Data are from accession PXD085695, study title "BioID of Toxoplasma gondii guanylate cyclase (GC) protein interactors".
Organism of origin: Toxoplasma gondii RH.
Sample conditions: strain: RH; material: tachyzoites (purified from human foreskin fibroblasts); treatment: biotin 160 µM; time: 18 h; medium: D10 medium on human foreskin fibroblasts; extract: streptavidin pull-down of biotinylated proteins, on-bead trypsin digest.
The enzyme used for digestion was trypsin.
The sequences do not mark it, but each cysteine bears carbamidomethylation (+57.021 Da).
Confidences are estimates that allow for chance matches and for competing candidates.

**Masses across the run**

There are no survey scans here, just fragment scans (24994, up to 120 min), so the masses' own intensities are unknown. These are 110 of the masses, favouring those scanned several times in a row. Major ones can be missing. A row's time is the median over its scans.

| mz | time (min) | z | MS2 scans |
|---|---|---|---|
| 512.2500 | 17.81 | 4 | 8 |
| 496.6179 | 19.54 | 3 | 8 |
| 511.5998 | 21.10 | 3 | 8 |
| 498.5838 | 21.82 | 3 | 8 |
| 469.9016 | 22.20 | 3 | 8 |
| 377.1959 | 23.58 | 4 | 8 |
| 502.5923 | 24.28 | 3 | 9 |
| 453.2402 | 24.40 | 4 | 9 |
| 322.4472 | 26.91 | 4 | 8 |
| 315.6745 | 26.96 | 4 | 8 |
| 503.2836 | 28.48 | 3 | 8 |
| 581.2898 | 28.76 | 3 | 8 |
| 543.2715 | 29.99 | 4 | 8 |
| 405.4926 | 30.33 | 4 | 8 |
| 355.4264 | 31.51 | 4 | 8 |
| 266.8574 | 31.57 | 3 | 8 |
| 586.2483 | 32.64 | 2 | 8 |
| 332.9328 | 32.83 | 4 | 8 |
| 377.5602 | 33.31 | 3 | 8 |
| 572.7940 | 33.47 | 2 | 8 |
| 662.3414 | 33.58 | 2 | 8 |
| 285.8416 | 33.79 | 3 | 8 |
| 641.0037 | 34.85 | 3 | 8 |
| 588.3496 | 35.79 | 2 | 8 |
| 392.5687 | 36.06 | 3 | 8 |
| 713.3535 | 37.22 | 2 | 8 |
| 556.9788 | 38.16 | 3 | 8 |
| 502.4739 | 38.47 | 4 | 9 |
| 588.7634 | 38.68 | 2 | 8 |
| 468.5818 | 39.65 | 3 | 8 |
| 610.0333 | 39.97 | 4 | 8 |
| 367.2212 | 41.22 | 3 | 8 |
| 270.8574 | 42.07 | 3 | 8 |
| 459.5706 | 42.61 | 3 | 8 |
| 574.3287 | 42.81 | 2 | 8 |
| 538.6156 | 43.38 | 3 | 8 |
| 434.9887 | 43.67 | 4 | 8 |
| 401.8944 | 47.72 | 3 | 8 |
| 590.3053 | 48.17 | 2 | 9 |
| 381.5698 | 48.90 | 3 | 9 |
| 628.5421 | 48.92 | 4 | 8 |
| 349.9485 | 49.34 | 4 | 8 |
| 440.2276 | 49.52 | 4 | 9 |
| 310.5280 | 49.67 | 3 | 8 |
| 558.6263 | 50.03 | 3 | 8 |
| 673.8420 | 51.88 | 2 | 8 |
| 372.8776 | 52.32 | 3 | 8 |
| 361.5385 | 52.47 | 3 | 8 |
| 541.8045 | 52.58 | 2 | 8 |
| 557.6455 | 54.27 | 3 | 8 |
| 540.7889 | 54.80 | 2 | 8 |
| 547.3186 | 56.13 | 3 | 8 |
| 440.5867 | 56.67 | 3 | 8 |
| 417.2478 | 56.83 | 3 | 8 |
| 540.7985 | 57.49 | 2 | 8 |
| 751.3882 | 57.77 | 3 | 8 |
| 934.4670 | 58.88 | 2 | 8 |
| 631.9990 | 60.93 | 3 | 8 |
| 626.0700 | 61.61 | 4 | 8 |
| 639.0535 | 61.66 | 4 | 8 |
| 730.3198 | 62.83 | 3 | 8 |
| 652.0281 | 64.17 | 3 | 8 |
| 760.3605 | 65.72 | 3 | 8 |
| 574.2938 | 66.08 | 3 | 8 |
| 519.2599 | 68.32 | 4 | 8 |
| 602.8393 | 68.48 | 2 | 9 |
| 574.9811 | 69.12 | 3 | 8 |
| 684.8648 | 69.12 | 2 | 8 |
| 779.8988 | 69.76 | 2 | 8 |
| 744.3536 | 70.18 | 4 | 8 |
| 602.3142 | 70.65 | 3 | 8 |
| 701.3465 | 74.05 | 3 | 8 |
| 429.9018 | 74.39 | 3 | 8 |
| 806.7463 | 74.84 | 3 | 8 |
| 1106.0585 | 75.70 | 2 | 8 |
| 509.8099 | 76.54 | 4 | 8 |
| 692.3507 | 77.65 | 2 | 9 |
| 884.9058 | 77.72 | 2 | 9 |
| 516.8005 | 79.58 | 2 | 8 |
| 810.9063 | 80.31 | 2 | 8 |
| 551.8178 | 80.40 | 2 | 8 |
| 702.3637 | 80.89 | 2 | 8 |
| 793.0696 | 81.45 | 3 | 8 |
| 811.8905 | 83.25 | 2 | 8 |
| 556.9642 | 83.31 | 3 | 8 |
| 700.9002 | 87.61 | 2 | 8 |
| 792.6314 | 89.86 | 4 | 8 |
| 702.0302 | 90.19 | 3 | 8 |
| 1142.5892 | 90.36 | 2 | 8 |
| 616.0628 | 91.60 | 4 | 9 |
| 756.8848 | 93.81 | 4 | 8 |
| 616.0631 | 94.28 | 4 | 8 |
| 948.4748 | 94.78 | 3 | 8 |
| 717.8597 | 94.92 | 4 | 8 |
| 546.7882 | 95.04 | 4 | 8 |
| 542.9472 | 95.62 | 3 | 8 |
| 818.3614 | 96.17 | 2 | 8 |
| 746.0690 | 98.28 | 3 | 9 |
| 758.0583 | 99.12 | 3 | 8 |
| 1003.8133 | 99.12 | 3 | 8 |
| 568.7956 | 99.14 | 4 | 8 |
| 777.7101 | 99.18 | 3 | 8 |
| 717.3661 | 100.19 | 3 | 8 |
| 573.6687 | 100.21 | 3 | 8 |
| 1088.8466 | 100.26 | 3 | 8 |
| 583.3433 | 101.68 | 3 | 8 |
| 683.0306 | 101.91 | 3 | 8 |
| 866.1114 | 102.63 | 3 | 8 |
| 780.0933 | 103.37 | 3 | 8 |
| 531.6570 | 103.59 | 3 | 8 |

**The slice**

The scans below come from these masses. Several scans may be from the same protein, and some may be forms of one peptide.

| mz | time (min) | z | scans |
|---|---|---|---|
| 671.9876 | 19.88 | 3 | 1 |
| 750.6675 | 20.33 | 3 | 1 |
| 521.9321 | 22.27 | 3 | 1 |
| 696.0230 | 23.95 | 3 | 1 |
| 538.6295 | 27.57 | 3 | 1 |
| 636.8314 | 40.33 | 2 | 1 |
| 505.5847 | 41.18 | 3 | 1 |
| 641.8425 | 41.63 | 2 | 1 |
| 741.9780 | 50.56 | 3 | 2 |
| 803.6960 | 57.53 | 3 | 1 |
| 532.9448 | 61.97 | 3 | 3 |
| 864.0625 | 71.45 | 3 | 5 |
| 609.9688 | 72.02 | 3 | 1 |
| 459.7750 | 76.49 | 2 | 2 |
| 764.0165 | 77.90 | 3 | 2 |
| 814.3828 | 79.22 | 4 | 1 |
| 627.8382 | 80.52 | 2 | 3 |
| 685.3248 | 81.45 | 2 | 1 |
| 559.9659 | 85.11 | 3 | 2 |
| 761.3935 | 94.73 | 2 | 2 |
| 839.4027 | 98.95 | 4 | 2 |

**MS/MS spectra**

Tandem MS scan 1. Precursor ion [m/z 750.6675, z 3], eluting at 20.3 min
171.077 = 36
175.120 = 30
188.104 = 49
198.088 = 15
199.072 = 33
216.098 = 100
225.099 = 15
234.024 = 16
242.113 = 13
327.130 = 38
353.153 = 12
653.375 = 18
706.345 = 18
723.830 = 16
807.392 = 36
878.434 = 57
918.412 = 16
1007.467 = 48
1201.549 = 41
Proposed peptides:
- NTEASTAESSAGHEATTSNASAR, probability 90%
Fragment annotation:
- y1, 175.120
- a2, 188.104
- b2-H2O, 198.088
- b2-NH3, 199.072
- b2, 216.098
- b3-H2O, 327.130
- SAGH internal, 353.153
- y7, 706.345
- y15 2+, 723.830
- y8, 807.392
- y9, 878.434
- y10, 1007.467
- y12, 1201.549

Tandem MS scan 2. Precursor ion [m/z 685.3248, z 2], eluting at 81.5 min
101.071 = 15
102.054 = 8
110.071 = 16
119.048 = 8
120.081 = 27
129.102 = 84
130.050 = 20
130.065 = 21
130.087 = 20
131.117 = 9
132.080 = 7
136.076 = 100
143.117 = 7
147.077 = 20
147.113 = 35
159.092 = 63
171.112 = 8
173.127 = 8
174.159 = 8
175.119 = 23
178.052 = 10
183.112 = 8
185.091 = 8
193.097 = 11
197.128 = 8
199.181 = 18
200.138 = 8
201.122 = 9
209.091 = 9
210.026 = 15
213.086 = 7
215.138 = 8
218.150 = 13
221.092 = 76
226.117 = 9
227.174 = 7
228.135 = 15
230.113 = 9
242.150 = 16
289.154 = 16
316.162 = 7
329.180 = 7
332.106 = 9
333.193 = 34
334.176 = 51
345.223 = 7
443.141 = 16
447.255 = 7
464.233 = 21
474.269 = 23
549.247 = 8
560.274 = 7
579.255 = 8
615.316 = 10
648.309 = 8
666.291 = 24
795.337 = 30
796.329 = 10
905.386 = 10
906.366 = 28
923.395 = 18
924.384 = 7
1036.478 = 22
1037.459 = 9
Proposed peptides:
- YGLLQESDMWK, probability 99%
Fragment annotation:
- imm Q, 101.071
- imm E, 102.054
- y1-H2O, 129.102
- y1-NH3, 130.087
- imm Y, 136.076
- GL-CO internal, 143.117
- y1, 147.113
- imm W, 159.092
- GL internal, 171.112
- a2, 193.097
- LL-CO internal, 199.181
- b2, 221.092
- LL internal, 227.174
- LQ internal, 242.150
- b3-H2O, 316.162
- ESD internal, 332.106
- y2, 333.193
- b3, 334.176
- b4, 447.255
- y3, 464.233
- y4, 579.255
- y5, 666.291
- y6, 795.337
- y7-H2O, 905.386
- y7-NH3, 906.366
- y7, 923.395
- y8, 1036.478
- b9, 1037.459

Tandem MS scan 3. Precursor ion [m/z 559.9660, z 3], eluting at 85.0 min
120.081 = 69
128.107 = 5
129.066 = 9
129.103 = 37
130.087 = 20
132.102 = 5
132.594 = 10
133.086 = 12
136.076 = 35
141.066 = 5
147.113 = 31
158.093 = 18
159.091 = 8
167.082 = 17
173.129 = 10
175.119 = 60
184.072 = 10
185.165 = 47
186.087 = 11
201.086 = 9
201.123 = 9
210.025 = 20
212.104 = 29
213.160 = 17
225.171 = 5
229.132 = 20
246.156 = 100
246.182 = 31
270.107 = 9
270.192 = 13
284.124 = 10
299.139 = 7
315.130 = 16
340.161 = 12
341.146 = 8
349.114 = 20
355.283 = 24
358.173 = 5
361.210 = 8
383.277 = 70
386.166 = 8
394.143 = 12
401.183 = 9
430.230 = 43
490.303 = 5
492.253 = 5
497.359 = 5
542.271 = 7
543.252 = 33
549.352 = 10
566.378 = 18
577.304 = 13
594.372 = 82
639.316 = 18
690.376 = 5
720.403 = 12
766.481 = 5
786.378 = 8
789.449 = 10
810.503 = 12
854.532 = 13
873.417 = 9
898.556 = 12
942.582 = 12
Proposed peptides:
- RLIPNPNSFFMDVK, probability 99%
Fragment annotation:
- imm F, 120.081
- y1-H2O, 129.103
- y1-NH3, 130.087
- y1, 147.113
- y2, 246.182
- b2, 270.192
- a3, 355.283
- y3, 361.210
- b3, 383.277
- FMD internal, 394.143
- y4, 492.253
- a5, 566.378
- b5, 594.372
- y5, 639.316
- y6, 786.378
- y7, 873.417

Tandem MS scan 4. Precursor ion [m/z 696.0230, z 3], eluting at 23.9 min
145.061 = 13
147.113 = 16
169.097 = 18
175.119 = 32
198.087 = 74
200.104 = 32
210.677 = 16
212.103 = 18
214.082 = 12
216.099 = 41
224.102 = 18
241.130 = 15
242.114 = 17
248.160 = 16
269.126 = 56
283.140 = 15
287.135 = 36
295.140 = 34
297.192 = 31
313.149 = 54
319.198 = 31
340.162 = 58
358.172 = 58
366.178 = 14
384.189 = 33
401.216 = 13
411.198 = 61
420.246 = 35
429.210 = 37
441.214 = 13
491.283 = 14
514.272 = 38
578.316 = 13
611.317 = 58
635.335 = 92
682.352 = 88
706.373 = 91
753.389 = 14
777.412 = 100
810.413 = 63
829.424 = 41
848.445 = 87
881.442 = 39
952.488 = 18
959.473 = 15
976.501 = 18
Proposed peptides:
- AGSAAAPAKENAAQAAAGSATATK, probability 99%
Fragment annotation:
- GS internal, 145.061
- y1, 147.113
- AP internal, 169.097
- b3-H2O, 198.087
- AQ internal, 200.104
- b3, 216.099
- y2, 248.160
- b4-H2O, 269.126
- b4, 287.135
- PAK internal, 297.192
- y3, 319.198
- b5-H2O, 340.162
- b5, 358.172
- a6, 401.216
- b6-H2O, 411.198
- y4, 420.246
- b6, 429.210
- y5, 491.283
- y6, 578.316
- PAKENA internal, 611.317
- y7, 635.335
- y8, 706.373
- y9, 777.412
- y18 2+, 829.424
- y10, 848.445
- y11-NH3, 959.473
- y11, 976.501

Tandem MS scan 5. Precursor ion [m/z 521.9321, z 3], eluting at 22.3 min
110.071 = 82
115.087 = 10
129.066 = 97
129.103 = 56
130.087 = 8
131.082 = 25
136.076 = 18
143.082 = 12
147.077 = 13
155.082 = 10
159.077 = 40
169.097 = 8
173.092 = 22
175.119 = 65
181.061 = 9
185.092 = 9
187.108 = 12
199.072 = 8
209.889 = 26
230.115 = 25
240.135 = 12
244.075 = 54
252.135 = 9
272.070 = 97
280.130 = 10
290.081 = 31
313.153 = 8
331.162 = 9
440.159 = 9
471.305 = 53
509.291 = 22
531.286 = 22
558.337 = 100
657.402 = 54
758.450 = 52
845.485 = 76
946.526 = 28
Proposed peptides:
- ECVSAATSTVSPAKR, probability 99%
Fragment annotation:
- AA-CO internal, 115.087
- SA-CO internal, 131.082
- AA internal, 143.082
- AT-H2O internal, 155.082
- SA internal, 159.077
- PA internal, 169.097
- AT internal, 173.092
- y1, 175.119
- SP internal, 185.092
- VS internal, 187.108
- SAA internal, 230.115
- b2-H2O, 272.070
- b2, 290.081
- SAAT internal, 331.162
- y4, 471.305
- y10 2+, 509.291
- y5, 558.337
- y6, 657.402
- y7, 758.450
- y8, 845.485
- y9, 946.526

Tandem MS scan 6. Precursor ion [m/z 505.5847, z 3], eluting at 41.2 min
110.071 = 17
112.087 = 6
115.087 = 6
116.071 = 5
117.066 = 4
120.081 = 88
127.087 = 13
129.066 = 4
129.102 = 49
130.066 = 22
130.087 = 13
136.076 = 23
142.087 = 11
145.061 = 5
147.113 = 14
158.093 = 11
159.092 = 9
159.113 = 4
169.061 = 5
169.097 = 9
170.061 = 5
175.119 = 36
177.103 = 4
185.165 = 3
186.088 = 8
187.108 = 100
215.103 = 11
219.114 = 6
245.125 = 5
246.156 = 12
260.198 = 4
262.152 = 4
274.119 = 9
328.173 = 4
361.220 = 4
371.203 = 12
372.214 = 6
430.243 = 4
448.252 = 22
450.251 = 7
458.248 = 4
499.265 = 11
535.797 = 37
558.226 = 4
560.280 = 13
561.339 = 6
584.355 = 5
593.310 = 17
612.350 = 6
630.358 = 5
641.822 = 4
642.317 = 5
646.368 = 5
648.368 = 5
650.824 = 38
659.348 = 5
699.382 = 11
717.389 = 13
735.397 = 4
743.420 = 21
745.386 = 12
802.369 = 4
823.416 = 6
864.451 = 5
Proposed peptides:
- DVDDGNRPPVAGFR, probability 99%
Fragment annotation:
- imm R-NH3, 112.087
- imm F, 120.081
- AG internal, 129.066
- y1-NH3, 158.093
- y1, 175.119
- a2, 187.108
- b2, 215.103
- GNR internal, 328.173
- y7 2+, 372.214
- y4, 450.251
- y10 2+, 535.797
- y11 2+, 593.310
- y12-H2O 2+, 641.822
- y12-NH3 2+, 642.317
- y6, 646.368
- y12 2+, 650.824
- y7, 743.420

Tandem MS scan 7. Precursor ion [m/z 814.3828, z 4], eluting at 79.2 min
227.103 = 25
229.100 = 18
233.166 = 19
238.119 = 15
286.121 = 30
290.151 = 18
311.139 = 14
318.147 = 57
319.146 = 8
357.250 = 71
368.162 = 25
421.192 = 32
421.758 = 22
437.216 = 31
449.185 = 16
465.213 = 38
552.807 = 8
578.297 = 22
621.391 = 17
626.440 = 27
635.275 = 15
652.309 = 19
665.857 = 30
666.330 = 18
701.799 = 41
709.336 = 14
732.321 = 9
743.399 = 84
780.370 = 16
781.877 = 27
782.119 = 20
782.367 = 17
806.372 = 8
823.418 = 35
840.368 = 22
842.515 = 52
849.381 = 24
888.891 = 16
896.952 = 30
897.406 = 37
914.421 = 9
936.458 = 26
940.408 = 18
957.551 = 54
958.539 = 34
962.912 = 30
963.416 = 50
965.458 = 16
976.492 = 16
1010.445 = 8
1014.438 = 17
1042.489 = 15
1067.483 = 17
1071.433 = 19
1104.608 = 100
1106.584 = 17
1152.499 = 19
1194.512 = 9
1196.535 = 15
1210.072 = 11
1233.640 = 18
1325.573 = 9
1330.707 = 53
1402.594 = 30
Proposed peptides:
- MPGYFIKDDEEHFSNNPEFDTDRIPIK, probability 99%
Fragment annotation:
- PE internal, 227.103
- b2, 229.100
- b3, 286.121
- YF internal, 311.139
- PGY internal, 318.147
- y3, 357.250
- GYF internal, 368.162
- a4, 421.192
- y7 2+, 421.758
- b4, 449.185
- PGYF internal, 465.213
- y9 2+, 552.807
- PGYFI internal, 578.297
- y5, 626.440
- y11 2+, 665.857
- b6, 709.336
- y14 2+, 823.418
- b14-NH3 2+, 840.368
- y7, 842.515
- y21 3+, 849.381
- y15 2+, 896.952
- y8, 957.551
- b16 2+, 962.912
- b16 2+ iso1, 963.416
- y16 2+, 965.458
- b9, 1067.483
- y9, 1104.608
- b10, 1196.535
- y10, 1233.640
- b11, 1325.573
- y11, 1330.707

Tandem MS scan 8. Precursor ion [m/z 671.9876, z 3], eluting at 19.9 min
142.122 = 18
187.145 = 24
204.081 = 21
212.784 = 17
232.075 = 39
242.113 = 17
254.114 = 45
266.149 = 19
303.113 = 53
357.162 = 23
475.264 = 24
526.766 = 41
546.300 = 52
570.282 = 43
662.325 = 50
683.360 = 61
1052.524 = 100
Proposed peptides:
- LTCAASSPSSPSNAHAAAASR, probability 90%
Fragment annotation:
- a2, 187.145
- CA-CO internal, 204.081
- CA internal, 232.075
- CAA internal, 303.113
- b3-H2O, 357.162
- y5, 475.264
- y11 2+, 526.766
- y6, 546.300
- y12 2+, 570.282
- y14 2+, 662.325
- y7, 683.360
- y11, 1052.524

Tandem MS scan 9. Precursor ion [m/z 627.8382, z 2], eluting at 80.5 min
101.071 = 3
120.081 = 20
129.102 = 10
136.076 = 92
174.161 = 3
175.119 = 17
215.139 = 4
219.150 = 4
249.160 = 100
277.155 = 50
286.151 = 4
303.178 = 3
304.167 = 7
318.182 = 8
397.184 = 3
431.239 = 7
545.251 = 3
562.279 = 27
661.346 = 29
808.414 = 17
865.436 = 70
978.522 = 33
Proposed peptides:
- LYIGFVMQQR, probability 99%
Fragment annotation:
- imm Q, 101.071
- imm F, 120.081
- imm Y, 136.076
- y1, 175.119
- a2, 249.160
- b2, 277.155
- y2-NH3, 286.151
- y2, 303.178
- GFV internal, 304.167
- IGF internal, 318.182
- y3, 431.239
- y4-NH3, 545.251
- y4, 562.279
- y5, 661.346
- y6, 808.414
- y7, 865.436
- y8, 978.522

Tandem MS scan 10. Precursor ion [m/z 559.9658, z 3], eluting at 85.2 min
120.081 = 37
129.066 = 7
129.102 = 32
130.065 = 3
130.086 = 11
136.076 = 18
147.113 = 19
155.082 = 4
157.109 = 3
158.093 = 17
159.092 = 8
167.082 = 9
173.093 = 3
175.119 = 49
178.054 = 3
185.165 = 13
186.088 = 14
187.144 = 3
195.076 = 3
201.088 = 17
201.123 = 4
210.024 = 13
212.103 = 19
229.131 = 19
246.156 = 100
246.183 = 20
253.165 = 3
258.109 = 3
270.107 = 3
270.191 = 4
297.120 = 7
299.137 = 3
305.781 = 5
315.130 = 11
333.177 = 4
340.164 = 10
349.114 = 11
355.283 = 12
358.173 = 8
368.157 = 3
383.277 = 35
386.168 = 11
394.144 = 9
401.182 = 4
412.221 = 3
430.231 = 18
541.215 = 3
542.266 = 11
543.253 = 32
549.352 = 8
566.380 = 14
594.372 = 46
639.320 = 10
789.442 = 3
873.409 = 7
The same precursor as scan 3 and at about the same time. Recurring here: that scan's b2, b3, b5, y1, y2, y5 and y7.
Proposed peptides:
- RLIPNPNSFFMDVK, probability 99%
Fragment annotation:
- imm F, 120.081
- y1-H2O, 129.102
- y1-NH3, 130.086
- y1, 147.113
- y2, 246.183
- b2-NH3, 253.165
- b2, 270.191
- PNS internal, 299.137
- a3, 355.283
- b3, 383.277
- FMD internal, 394.144
- FFMD internal, 541.215
- a5, 566.380
- b5, 594.372
- y5, 639.320
- y7, 873.409

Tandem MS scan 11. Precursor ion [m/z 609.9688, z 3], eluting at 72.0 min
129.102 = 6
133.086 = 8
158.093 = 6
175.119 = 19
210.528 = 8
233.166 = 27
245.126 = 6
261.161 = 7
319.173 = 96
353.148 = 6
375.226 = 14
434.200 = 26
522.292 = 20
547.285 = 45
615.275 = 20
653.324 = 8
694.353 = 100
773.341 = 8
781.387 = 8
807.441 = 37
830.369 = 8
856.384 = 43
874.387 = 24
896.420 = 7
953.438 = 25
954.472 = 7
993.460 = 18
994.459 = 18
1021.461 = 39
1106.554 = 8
Proposed peptides:
- RAEEETGTFIFLDGSR, probability 99%
Fragment annotation:
- y1-NH3, 158.093
- y1, 175.119
- FI-CO internal, 233.166
- y2-NH3, 245.126
- FI internal, 261.161
- y3, 319.173
- y4, 434.200
- y5, 547.285
- b5, 615.275
- y6, 694.353
- b7, 773.341
- y7, 807.441
- b8-H2O, 856.384
- b8, 874.387
- a9, 993.460
- a9 iso1, 994.459
- b9, 1021.461

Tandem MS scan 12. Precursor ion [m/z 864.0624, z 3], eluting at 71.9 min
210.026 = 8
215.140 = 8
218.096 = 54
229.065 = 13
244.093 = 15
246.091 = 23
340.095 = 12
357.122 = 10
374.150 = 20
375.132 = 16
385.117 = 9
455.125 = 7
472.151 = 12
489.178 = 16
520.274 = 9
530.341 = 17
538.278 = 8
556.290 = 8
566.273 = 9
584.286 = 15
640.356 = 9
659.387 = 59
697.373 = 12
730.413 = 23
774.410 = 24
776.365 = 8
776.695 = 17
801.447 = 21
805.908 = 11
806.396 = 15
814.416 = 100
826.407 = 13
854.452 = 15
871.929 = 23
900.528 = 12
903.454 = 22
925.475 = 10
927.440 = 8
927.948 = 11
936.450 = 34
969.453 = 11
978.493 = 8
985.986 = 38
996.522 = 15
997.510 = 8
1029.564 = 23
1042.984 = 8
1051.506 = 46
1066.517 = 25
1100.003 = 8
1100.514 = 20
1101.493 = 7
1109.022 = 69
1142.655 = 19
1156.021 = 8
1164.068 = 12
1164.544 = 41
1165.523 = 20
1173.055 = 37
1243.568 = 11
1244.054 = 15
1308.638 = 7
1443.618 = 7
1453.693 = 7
Proposed peptides: no confident match

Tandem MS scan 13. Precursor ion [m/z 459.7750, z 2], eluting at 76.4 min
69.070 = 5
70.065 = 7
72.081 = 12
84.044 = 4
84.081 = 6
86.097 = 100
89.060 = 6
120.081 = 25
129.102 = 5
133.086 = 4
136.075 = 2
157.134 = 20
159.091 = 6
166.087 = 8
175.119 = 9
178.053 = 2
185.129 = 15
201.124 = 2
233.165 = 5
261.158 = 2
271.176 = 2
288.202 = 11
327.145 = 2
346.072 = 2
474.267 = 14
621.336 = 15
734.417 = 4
Proposed peptides:
- LAIFGELR, probability 99%
Fragment annotation:
- imm E-H2O, 84.044
- imm L/I, 86.097
- imm F, 120.081
- a2, 157.134
- y1, 175.119
- b2, 185.129
- IF-CO internal, 233.165
- IF internal, 261.158
- y2-NH3, 271.176
- y2, 288.202
- y4, 474.267
- y5, 621.336
- y6, 734.417

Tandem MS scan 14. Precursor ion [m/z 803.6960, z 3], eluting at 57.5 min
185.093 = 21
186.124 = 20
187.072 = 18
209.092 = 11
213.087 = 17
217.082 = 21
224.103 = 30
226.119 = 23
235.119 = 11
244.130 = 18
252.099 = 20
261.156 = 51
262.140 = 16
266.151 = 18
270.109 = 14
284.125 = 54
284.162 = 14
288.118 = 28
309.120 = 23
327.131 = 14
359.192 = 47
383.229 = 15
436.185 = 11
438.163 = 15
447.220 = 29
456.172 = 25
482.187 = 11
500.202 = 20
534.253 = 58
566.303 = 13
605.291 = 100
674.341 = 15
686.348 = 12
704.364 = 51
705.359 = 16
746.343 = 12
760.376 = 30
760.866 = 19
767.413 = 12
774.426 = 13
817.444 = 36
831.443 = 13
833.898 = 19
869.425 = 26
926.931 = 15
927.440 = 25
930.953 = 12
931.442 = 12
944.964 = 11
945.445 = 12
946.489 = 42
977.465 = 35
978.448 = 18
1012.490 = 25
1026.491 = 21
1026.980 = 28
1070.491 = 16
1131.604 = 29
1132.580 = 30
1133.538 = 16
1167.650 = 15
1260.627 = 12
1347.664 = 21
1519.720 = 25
Proposed peptides: none found

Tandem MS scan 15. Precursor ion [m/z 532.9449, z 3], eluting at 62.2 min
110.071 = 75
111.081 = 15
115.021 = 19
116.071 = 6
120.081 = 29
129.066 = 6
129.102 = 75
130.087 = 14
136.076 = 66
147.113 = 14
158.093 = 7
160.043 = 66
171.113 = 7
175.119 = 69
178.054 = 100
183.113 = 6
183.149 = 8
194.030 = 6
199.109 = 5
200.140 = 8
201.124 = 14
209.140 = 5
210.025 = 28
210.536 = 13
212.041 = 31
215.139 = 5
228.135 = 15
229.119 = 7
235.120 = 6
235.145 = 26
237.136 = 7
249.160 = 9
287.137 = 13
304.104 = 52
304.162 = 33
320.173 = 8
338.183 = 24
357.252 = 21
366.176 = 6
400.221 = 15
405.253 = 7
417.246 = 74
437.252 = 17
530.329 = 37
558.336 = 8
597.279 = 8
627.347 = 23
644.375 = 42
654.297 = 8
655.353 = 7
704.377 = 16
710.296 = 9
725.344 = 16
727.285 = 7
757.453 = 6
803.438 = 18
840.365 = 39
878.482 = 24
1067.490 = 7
Proposed peptides:
- LSHVCGADLNILER, probability 99%
Fragment annotation:
- imm H, 110.071
- GA internal, 129.066
- y1-NH3, 158.093
- y1, 175.119
- b2-H2O, 183.113
- LN-CO internal, 200.140
- b2, 201.124
- HV-CO internal, 209.140
- LN internal, 228.135
- DL internal, 229.119
- HV internal, 237.136
- y2-NH3, 287.137
- y2, 304.162
- b3-H2O, 320.173
- b3, 338.183
- y3-NH3, 400.221
- y3, 417.246
- b4, 437.252
- y4, 530.329
- b5, 597.279
- y5-NH3, 627.347
- y5, 644.375
- b6, 654.297
- b7, 725.344
- y6, 757.453
- b8, 840.365
- b10, 1067.490

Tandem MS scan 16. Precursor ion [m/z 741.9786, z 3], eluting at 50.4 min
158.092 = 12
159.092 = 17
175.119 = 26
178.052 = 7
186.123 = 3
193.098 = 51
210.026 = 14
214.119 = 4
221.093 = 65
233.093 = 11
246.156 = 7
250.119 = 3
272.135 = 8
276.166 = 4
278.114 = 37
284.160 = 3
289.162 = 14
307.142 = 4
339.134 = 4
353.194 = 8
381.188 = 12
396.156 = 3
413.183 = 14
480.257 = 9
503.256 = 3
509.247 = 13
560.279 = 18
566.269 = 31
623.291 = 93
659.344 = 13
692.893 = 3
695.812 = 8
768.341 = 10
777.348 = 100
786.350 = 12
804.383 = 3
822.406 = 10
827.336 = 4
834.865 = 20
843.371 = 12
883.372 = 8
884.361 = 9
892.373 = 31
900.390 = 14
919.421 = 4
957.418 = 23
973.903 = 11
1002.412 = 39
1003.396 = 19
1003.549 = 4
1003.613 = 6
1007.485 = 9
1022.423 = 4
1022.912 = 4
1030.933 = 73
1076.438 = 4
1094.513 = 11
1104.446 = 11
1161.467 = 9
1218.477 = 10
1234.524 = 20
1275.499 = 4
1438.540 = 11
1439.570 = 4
Proposed peptides:
- YGGYDDYRGGYGGGYGGGYGGR, probability 99%
Fragment annotation:
- y1-NH3, 158.092
- y1, 175.119
- a2, 193.098
- b2, 221.093
- a3, 250.119
- y3-NH3, 272.135
- b3, 278.114
- y3, 289.162
- y5, 509.247
- y6, 566.269
- y7, 623.291
- y15 2+, 695.812
- y16 2+, 777.348
- y8, 786.350
- y17 2+, 834.865
- y9, 843.371
- y10-NH3, 883.372
- y18 2+, 892.373
- y10, 900.390
- y11, 957.418
- y19 2+, 973.903
- y20 2+, 1002.412
- y21-NH3 2+, 1022.423
- y21 2+, 1030.933
- a10, 1076.438
- b10, 1104.446
- y14, 1234.524

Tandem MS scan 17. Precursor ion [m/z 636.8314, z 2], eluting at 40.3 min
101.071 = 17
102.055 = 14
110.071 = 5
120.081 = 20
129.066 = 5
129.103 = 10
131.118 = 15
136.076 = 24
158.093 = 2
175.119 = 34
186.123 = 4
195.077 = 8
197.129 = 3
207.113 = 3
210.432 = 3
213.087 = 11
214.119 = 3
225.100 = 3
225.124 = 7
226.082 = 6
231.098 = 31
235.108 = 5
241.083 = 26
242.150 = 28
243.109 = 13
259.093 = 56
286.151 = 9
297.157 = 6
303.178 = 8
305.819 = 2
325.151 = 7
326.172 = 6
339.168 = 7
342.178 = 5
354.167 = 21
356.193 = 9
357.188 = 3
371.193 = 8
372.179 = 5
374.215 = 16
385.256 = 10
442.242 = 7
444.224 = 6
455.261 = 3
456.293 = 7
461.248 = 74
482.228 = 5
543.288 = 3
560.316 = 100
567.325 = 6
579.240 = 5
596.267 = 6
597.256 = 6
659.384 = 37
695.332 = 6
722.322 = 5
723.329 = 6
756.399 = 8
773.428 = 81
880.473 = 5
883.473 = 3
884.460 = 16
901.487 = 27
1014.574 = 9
Proposed peptides:
- EELQNVVSAQR, probability 99%
Fragment annotation:
- imm Q, 101.071
- a1, 102.055
- y1-NH3, 158.093
- y1, 175.119
- NV-CO internal, 186.123
- NV internal, 214.119
- a2, 231.098
- b2-H2O, 241.083
- LQ internal, 242.150
- QN internal, 243.109
- b2, 259.093
- y2-NH3, 286.151
- y2, 303.178
- QNV internal, 342.178
- b3-H2O, 354.167
- LQN internal, 356.193
- y3-NH3, 357.188
- ELQ internal, 371.193
- b3, 372.179
- y3, 374.215
- y8-H2O 2+, 442.242
- y4-NH3, 444.224
- LQNV internal, 455.261
- y4, 461.248
- b4-H2O, 482.228
- y5-NH3, 543.288
- y5, 560.316
- b5-H2O, 596.267
- b5-NH3, 597.256
- y6, 659.384
- b6-H2O, 695.332
- y7-NH3, 756.399
- y7, 773.428
- y8-H2O, 883.473
- y8-NH3, 884.460
- y8, 901.487
- y9, 1014.574

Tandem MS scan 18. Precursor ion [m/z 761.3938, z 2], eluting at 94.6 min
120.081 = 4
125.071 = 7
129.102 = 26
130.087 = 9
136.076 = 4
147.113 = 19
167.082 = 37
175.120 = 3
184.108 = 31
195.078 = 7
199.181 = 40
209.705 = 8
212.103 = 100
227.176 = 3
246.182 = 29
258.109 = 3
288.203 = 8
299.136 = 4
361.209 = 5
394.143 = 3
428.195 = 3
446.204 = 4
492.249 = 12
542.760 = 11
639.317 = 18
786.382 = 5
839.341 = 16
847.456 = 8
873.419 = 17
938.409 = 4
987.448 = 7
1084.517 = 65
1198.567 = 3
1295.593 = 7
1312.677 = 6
Compared with scan 10, this peptide measures about 156.10 Da lighter. Shared peaks include that scan's y1, y2, y5 and y7. Shifted by that mass: scan 10's b3 to 227.176 (b2 here).
Proposed peptides:
- LIPNPNSFFMDVK, probability 99%
Fragment annotation:
- imm F, 120.081
- y1-H2O, 129.102
- y1-NH3, 130.087
- y1, 147.113
- PN-CO internal, 184.108
- a2, 199.181
- PN internal, 212.103
- b2, 227.176
- y2, 246.182
- PNS internal, 299.136
- y3, 361.209
- FMD internal, 394.143
- PNSF internal, 446.204
- y4, 492.249
- y9 2+, 542.760
- y5, 639.317
- y6, 786.382
- y7, 873.419
- y8, 987.448
- y9, 1084.517
- y10, 1198.567
- y11, 1295.593

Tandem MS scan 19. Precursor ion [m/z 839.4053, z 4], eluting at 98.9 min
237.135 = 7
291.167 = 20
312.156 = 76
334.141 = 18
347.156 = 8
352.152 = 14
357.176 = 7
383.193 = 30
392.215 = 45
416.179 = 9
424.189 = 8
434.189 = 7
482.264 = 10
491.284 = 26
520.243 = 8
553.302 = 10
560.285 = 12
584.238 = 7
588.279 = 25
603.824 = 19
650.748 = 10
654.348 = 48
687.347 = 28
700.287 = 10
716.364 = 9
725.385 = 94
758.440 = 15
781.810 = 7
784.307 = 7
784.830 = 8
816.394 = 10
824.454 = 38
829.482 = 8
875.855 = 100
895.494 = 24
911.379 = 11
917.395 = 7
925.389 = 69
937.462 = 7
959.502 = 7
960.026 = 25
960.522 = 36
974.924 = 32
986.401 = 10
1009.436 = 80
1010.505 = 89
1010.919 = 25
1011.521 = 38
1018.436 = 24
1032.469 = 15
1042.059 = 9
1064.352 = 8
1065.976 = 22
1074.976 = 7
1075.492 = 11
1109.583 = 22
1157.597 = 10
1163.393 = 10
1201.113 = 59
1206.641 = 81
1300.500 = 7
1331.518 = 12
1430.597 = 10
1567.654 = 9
Proposed peptides:
- TSYVHVETDGRDDCDVVSLPVDAVAYVTGSK, probability 99%
Fragment annotation:
- VH internal, 237.135
- y3, 291.167
- PVD internal, 312.156
- b3-H2O, 334.141
- b3, 352.152
- DAVA internal, 357.176
- PVDA internal, 383.193
- y4, 392.215
- PVDAV internal, 482.264
- y5, 491.284
- PVDAVA internal, 553.302
- a5, 560.285
- b15 3+, 584.238
- b5, 588.279
- y12 2+, 603.824
- y6, 654.348
- b6, 687.347
- y7, 725.385
- b7, 816.394
- y8, 824.454
- b15 2+, 875.855
- y9, 895.494
- b16 2+, 925.389
- b17 2+, 974.924
- b18-H2O 2+, 1009.436
- b18 2+, 1018.436
- b9, 1032.469
- b19-H2O 2+, 1065.976
- b19 2+, 1074.976
- y11, 1109.583
- y12, 1206.641

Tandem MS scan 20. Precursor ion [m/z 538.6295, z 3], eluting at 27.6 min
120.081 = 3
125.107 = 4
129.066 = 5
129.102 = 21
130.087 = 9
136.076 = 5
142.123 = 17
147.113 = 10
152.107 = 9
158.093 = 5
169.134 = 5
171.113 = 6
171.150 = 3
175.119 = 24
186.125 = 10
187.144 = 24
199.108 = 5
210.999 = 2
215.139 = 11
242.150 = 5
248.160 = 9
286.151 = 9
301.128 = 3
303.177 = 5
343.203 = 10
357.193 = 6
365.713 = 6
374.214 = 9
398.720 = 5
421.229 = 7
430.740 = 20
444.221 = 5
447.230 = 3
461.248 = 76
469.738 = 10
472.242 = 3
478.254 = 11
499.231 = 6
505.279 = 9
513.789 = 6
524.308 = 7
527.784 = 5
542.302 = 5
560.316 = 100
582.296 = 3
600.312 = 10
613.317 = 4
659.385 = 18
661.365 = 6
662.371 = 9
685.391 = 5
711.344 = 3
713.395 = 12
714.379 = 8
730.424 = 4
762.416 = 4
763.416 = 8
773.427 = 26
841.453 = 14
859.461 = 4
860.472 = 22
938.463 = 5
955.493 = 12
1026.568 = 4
Compared with scan 17, the neutral mass is about 341.22 Da heavier. Recurring here: that scan's y1, y2, y3, y4, y5, y6 and y7. Moved by the same mass: scan 17's b2 to 600.312 (b5 here), b3 to 713.395 (b6 here).
Proposed peptides:
- GKREELQNVVSAQR, probability 99%
Fragment annotation:
- y1-NH3, 158.093
- y1, 175.119
- b2, 186.125
- LQ internal, 242.150
- y2-NH3, 286.151
- y2, 303.177
- y3-NH3, 357.193
- y3, 374.214
- b7 2+, 421.229
- y4-NH3, 444.221
- y4, 461.248
- b8-NH3 2+, 469.738
- b8 2+, 478.254
- b9 2+, 527.784
- y5-H2O, 542.302
- y5, 560.316
- b5-H2O, 582.296
- b5, 600.312
- y6, 659.385
- b6, 713.395
- y7, 773.427
- b7, 841.453
- b8-NH3, 938.463
- b8, 955.493

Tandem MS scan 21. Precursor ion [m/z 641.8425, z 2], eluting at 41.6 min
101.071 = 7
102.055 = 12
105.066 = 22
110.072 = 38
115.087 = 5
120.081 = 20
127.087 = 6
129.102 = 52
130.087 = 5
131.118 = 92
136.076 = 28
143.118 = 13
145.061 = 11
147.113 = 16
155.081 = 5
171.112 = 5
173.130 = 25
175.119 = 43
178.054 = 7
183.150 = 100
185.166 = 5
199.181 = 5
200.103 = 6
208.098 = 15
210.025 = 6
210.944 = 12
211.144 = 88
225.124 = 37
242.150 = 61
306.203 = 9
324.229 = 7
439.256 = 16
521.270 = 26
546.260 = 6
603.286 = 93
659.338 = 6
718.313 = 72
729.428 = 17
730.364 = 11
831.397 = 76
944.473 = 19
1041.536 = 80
Proposed peptides:
- LQPLIDGGGQER, probability 99%
Fragment annotation:
- imm Q, 101.071
- imm E, 102.055
- y1, 175.119
- PL-CO internal, 183.150
- PL internal, 211.144
- b2-NH3, 225.124
- b2, 242.150
- PLI internal, 324.229
- PLID internal, 439.256
- y10 2+, 521.270
- y5, 546.260
- y6, 603.286
- y7, 718.313
- y8, 831.397
- y9, 944.473
- y10, 1041.536

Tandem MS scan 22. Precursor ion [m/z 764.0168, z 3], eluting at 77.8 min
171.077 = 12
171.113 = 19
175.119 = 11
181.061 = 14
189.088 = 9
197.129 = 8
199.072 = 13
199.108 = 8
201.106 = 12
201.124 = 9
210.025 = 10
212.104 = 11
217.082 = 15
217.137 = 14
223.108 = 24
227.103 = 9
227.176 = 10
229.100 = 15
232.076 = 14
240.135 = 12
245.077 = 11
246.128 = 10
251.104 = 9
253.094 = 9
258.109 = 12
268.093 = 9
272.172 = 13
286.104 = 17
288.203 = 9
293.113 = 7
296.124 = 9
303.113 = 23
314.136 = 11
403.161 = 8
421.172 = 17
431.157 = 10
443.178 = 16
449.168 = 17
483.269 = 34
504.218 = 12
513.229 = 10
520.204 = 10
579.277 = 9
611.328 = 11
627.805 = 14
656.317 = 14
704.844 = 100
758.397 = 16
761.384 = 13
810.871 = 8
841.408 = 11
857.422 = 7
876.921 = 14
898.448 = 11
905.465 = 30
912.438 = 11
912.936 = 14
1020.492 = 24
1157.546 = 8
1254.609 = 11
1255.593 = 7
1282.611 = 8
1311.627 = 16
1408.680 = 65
Proposed peptides:
- ESSYAACLPGPHDFFQPNPR, probability 99%
Fragment annotation:
- y1, 175.119
- a2, 189.088
- b2-H2O, 199.072
- PN internal, 212.104
- b2, 217.082
- SY-CO internal, 223.108
- AC internal, 232.076
- SY internal, 251.104
- HD internal, 253.094
- y2, 272.172
- b3-H2O, 286.104
- AAC internal, 303.113
- b4-H2O, 449.168
- y4, 483.269
- PGPHD internal, 504.218
- b5-H2O, 520.204
- y9 2+, 579.277
- y5, 611.328
- y10 2+, 627.805
- y11 2+, 656.317
- y12 2+, 704.844
- y6, 758.397
- y13 2+, 761.384
- y14 2+, 841.408
- y15 2+, 876.921
- y7, 905.465
- y16 2+, 912.438
- y16 2+ iso1, 912.936
- y8, 1020.492
- y9, 1157.546
- y10, 1254.609
- y11, 1311.627
- y12, 1408.680

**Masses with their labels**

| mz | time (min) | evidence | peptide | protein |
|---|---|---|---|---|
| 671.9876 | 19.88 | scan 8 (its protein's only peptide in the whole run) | LTCAASSPSSPSNAHAAAASR | PWWP domain-containing protein (B9Q7W5) (rests on one peptide) |
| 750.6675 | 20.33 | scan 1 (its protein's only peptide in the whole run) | NTEASTAESSAGHEATTSNASAR | Endonuclease/exonuclease/phosphatase domain-containing protein (A0A0F7UW61) (rests on one peptide) |
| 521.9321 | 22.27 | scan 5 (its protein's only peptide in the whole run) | ECVSAATSTVSPAKR | HAD hydrolase, family IIA protein (V4Z0N6) (rests on one peptide) |
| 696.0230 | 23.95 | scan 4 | AGSAAAPAKENAAQAAAGSATATK | MIF4G domain-containing protein (A0A7J6K6T4) |
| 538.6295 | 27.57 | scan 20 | GKREELQNVVSAQR | 60S ribosomal protein L36 (B9PNQ2) |
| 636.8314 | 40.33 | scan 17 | EELQNVVSAQR | 60S ribosomal protein L36 (B9PNQ2) |
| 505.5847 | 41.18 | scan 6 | DVDDGNRPPVAGFR | AAA family protein (V4ZB36) |
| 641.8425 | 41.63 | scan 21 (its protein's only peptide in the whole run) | LQPLIDGGGQER | cysteine desulfurase (V4Z6Q0) (rests on one peptide) |
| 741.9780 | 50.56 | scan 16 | YGGYDDYRGGYGGGYGGGYGGR | KH domain-containing protein (A0A0F7V9W8) |
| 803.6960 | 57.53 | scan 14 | unassigned | - |
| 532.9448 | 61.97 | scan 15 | LSHVCGADLNILER | KH domain-containing protein (A0A0F7V9W8) |
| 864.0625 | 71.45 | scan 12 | unassigned | - |
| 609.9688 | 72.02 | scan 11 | RAEEETGTFIFLDGSR | KH domain-containing protein (A0A0F7V9W8) |
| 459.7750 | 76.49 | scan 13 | LAIFGELR | KH domain-containing protein (A0A0F7V9W8) |
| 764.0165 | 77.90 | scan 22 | ESSYAACLPGPHDFFQPNPR | DEAD/DEAH box helicase domain-containing protein (V5B415) |
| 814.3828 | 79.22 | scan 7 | MPGYFIKDDEEHFSNNPEFDTDRIPIK | KH domain-containing protein (A0A0F7V9W8) |
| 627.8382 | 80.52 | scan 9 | LYIGFVMQQR | KH domain-containing protein (A0A0F7V9W8) |
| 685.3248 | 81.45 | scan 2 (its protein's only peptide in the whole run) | YGLLQESDMWK | Uncharacterized protein (B6KBB5) (rests on one peptide) |
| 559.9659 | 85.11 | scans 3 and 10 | RLIPNPNSFFMDVK | Ribosomal protein RPS27 (A0A125YVX8) |
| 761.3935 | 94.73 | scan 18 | LIPNPNSFFMDVK | Ribosomal protein RPS27 (A0A125YVX8) |
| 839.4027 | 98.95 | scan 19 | TSYVHVETDGRDDCDVVSLPVDAVAYVTGSK | KH domain-containing protein (A0A0F7V9W8) |

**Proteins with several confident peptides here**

- Scans 3, 10 and 18: 2 peptides of Ribosomal protein RPS27 (TGVEG_217570, A0A125YVX8). These scans cover residues 90-103 of its 151 residues.
- Scans 7, 9, 11, 13, 15, 16 and 19: 7 peptides of KH domain-containing protein (BN1205_061360, A0A0F7V9W8). These scans cover residues 136-149, 169-178, 242-249, 266-292, 349-379, 385-400 and 457-478 of its 625 residues.
- Scans 17 and 20: 2 peptides of 60S ribosomal protein L36 (BN1205_036110, B9PNQ2). These scans cover residues 85-98 of its 101 residues.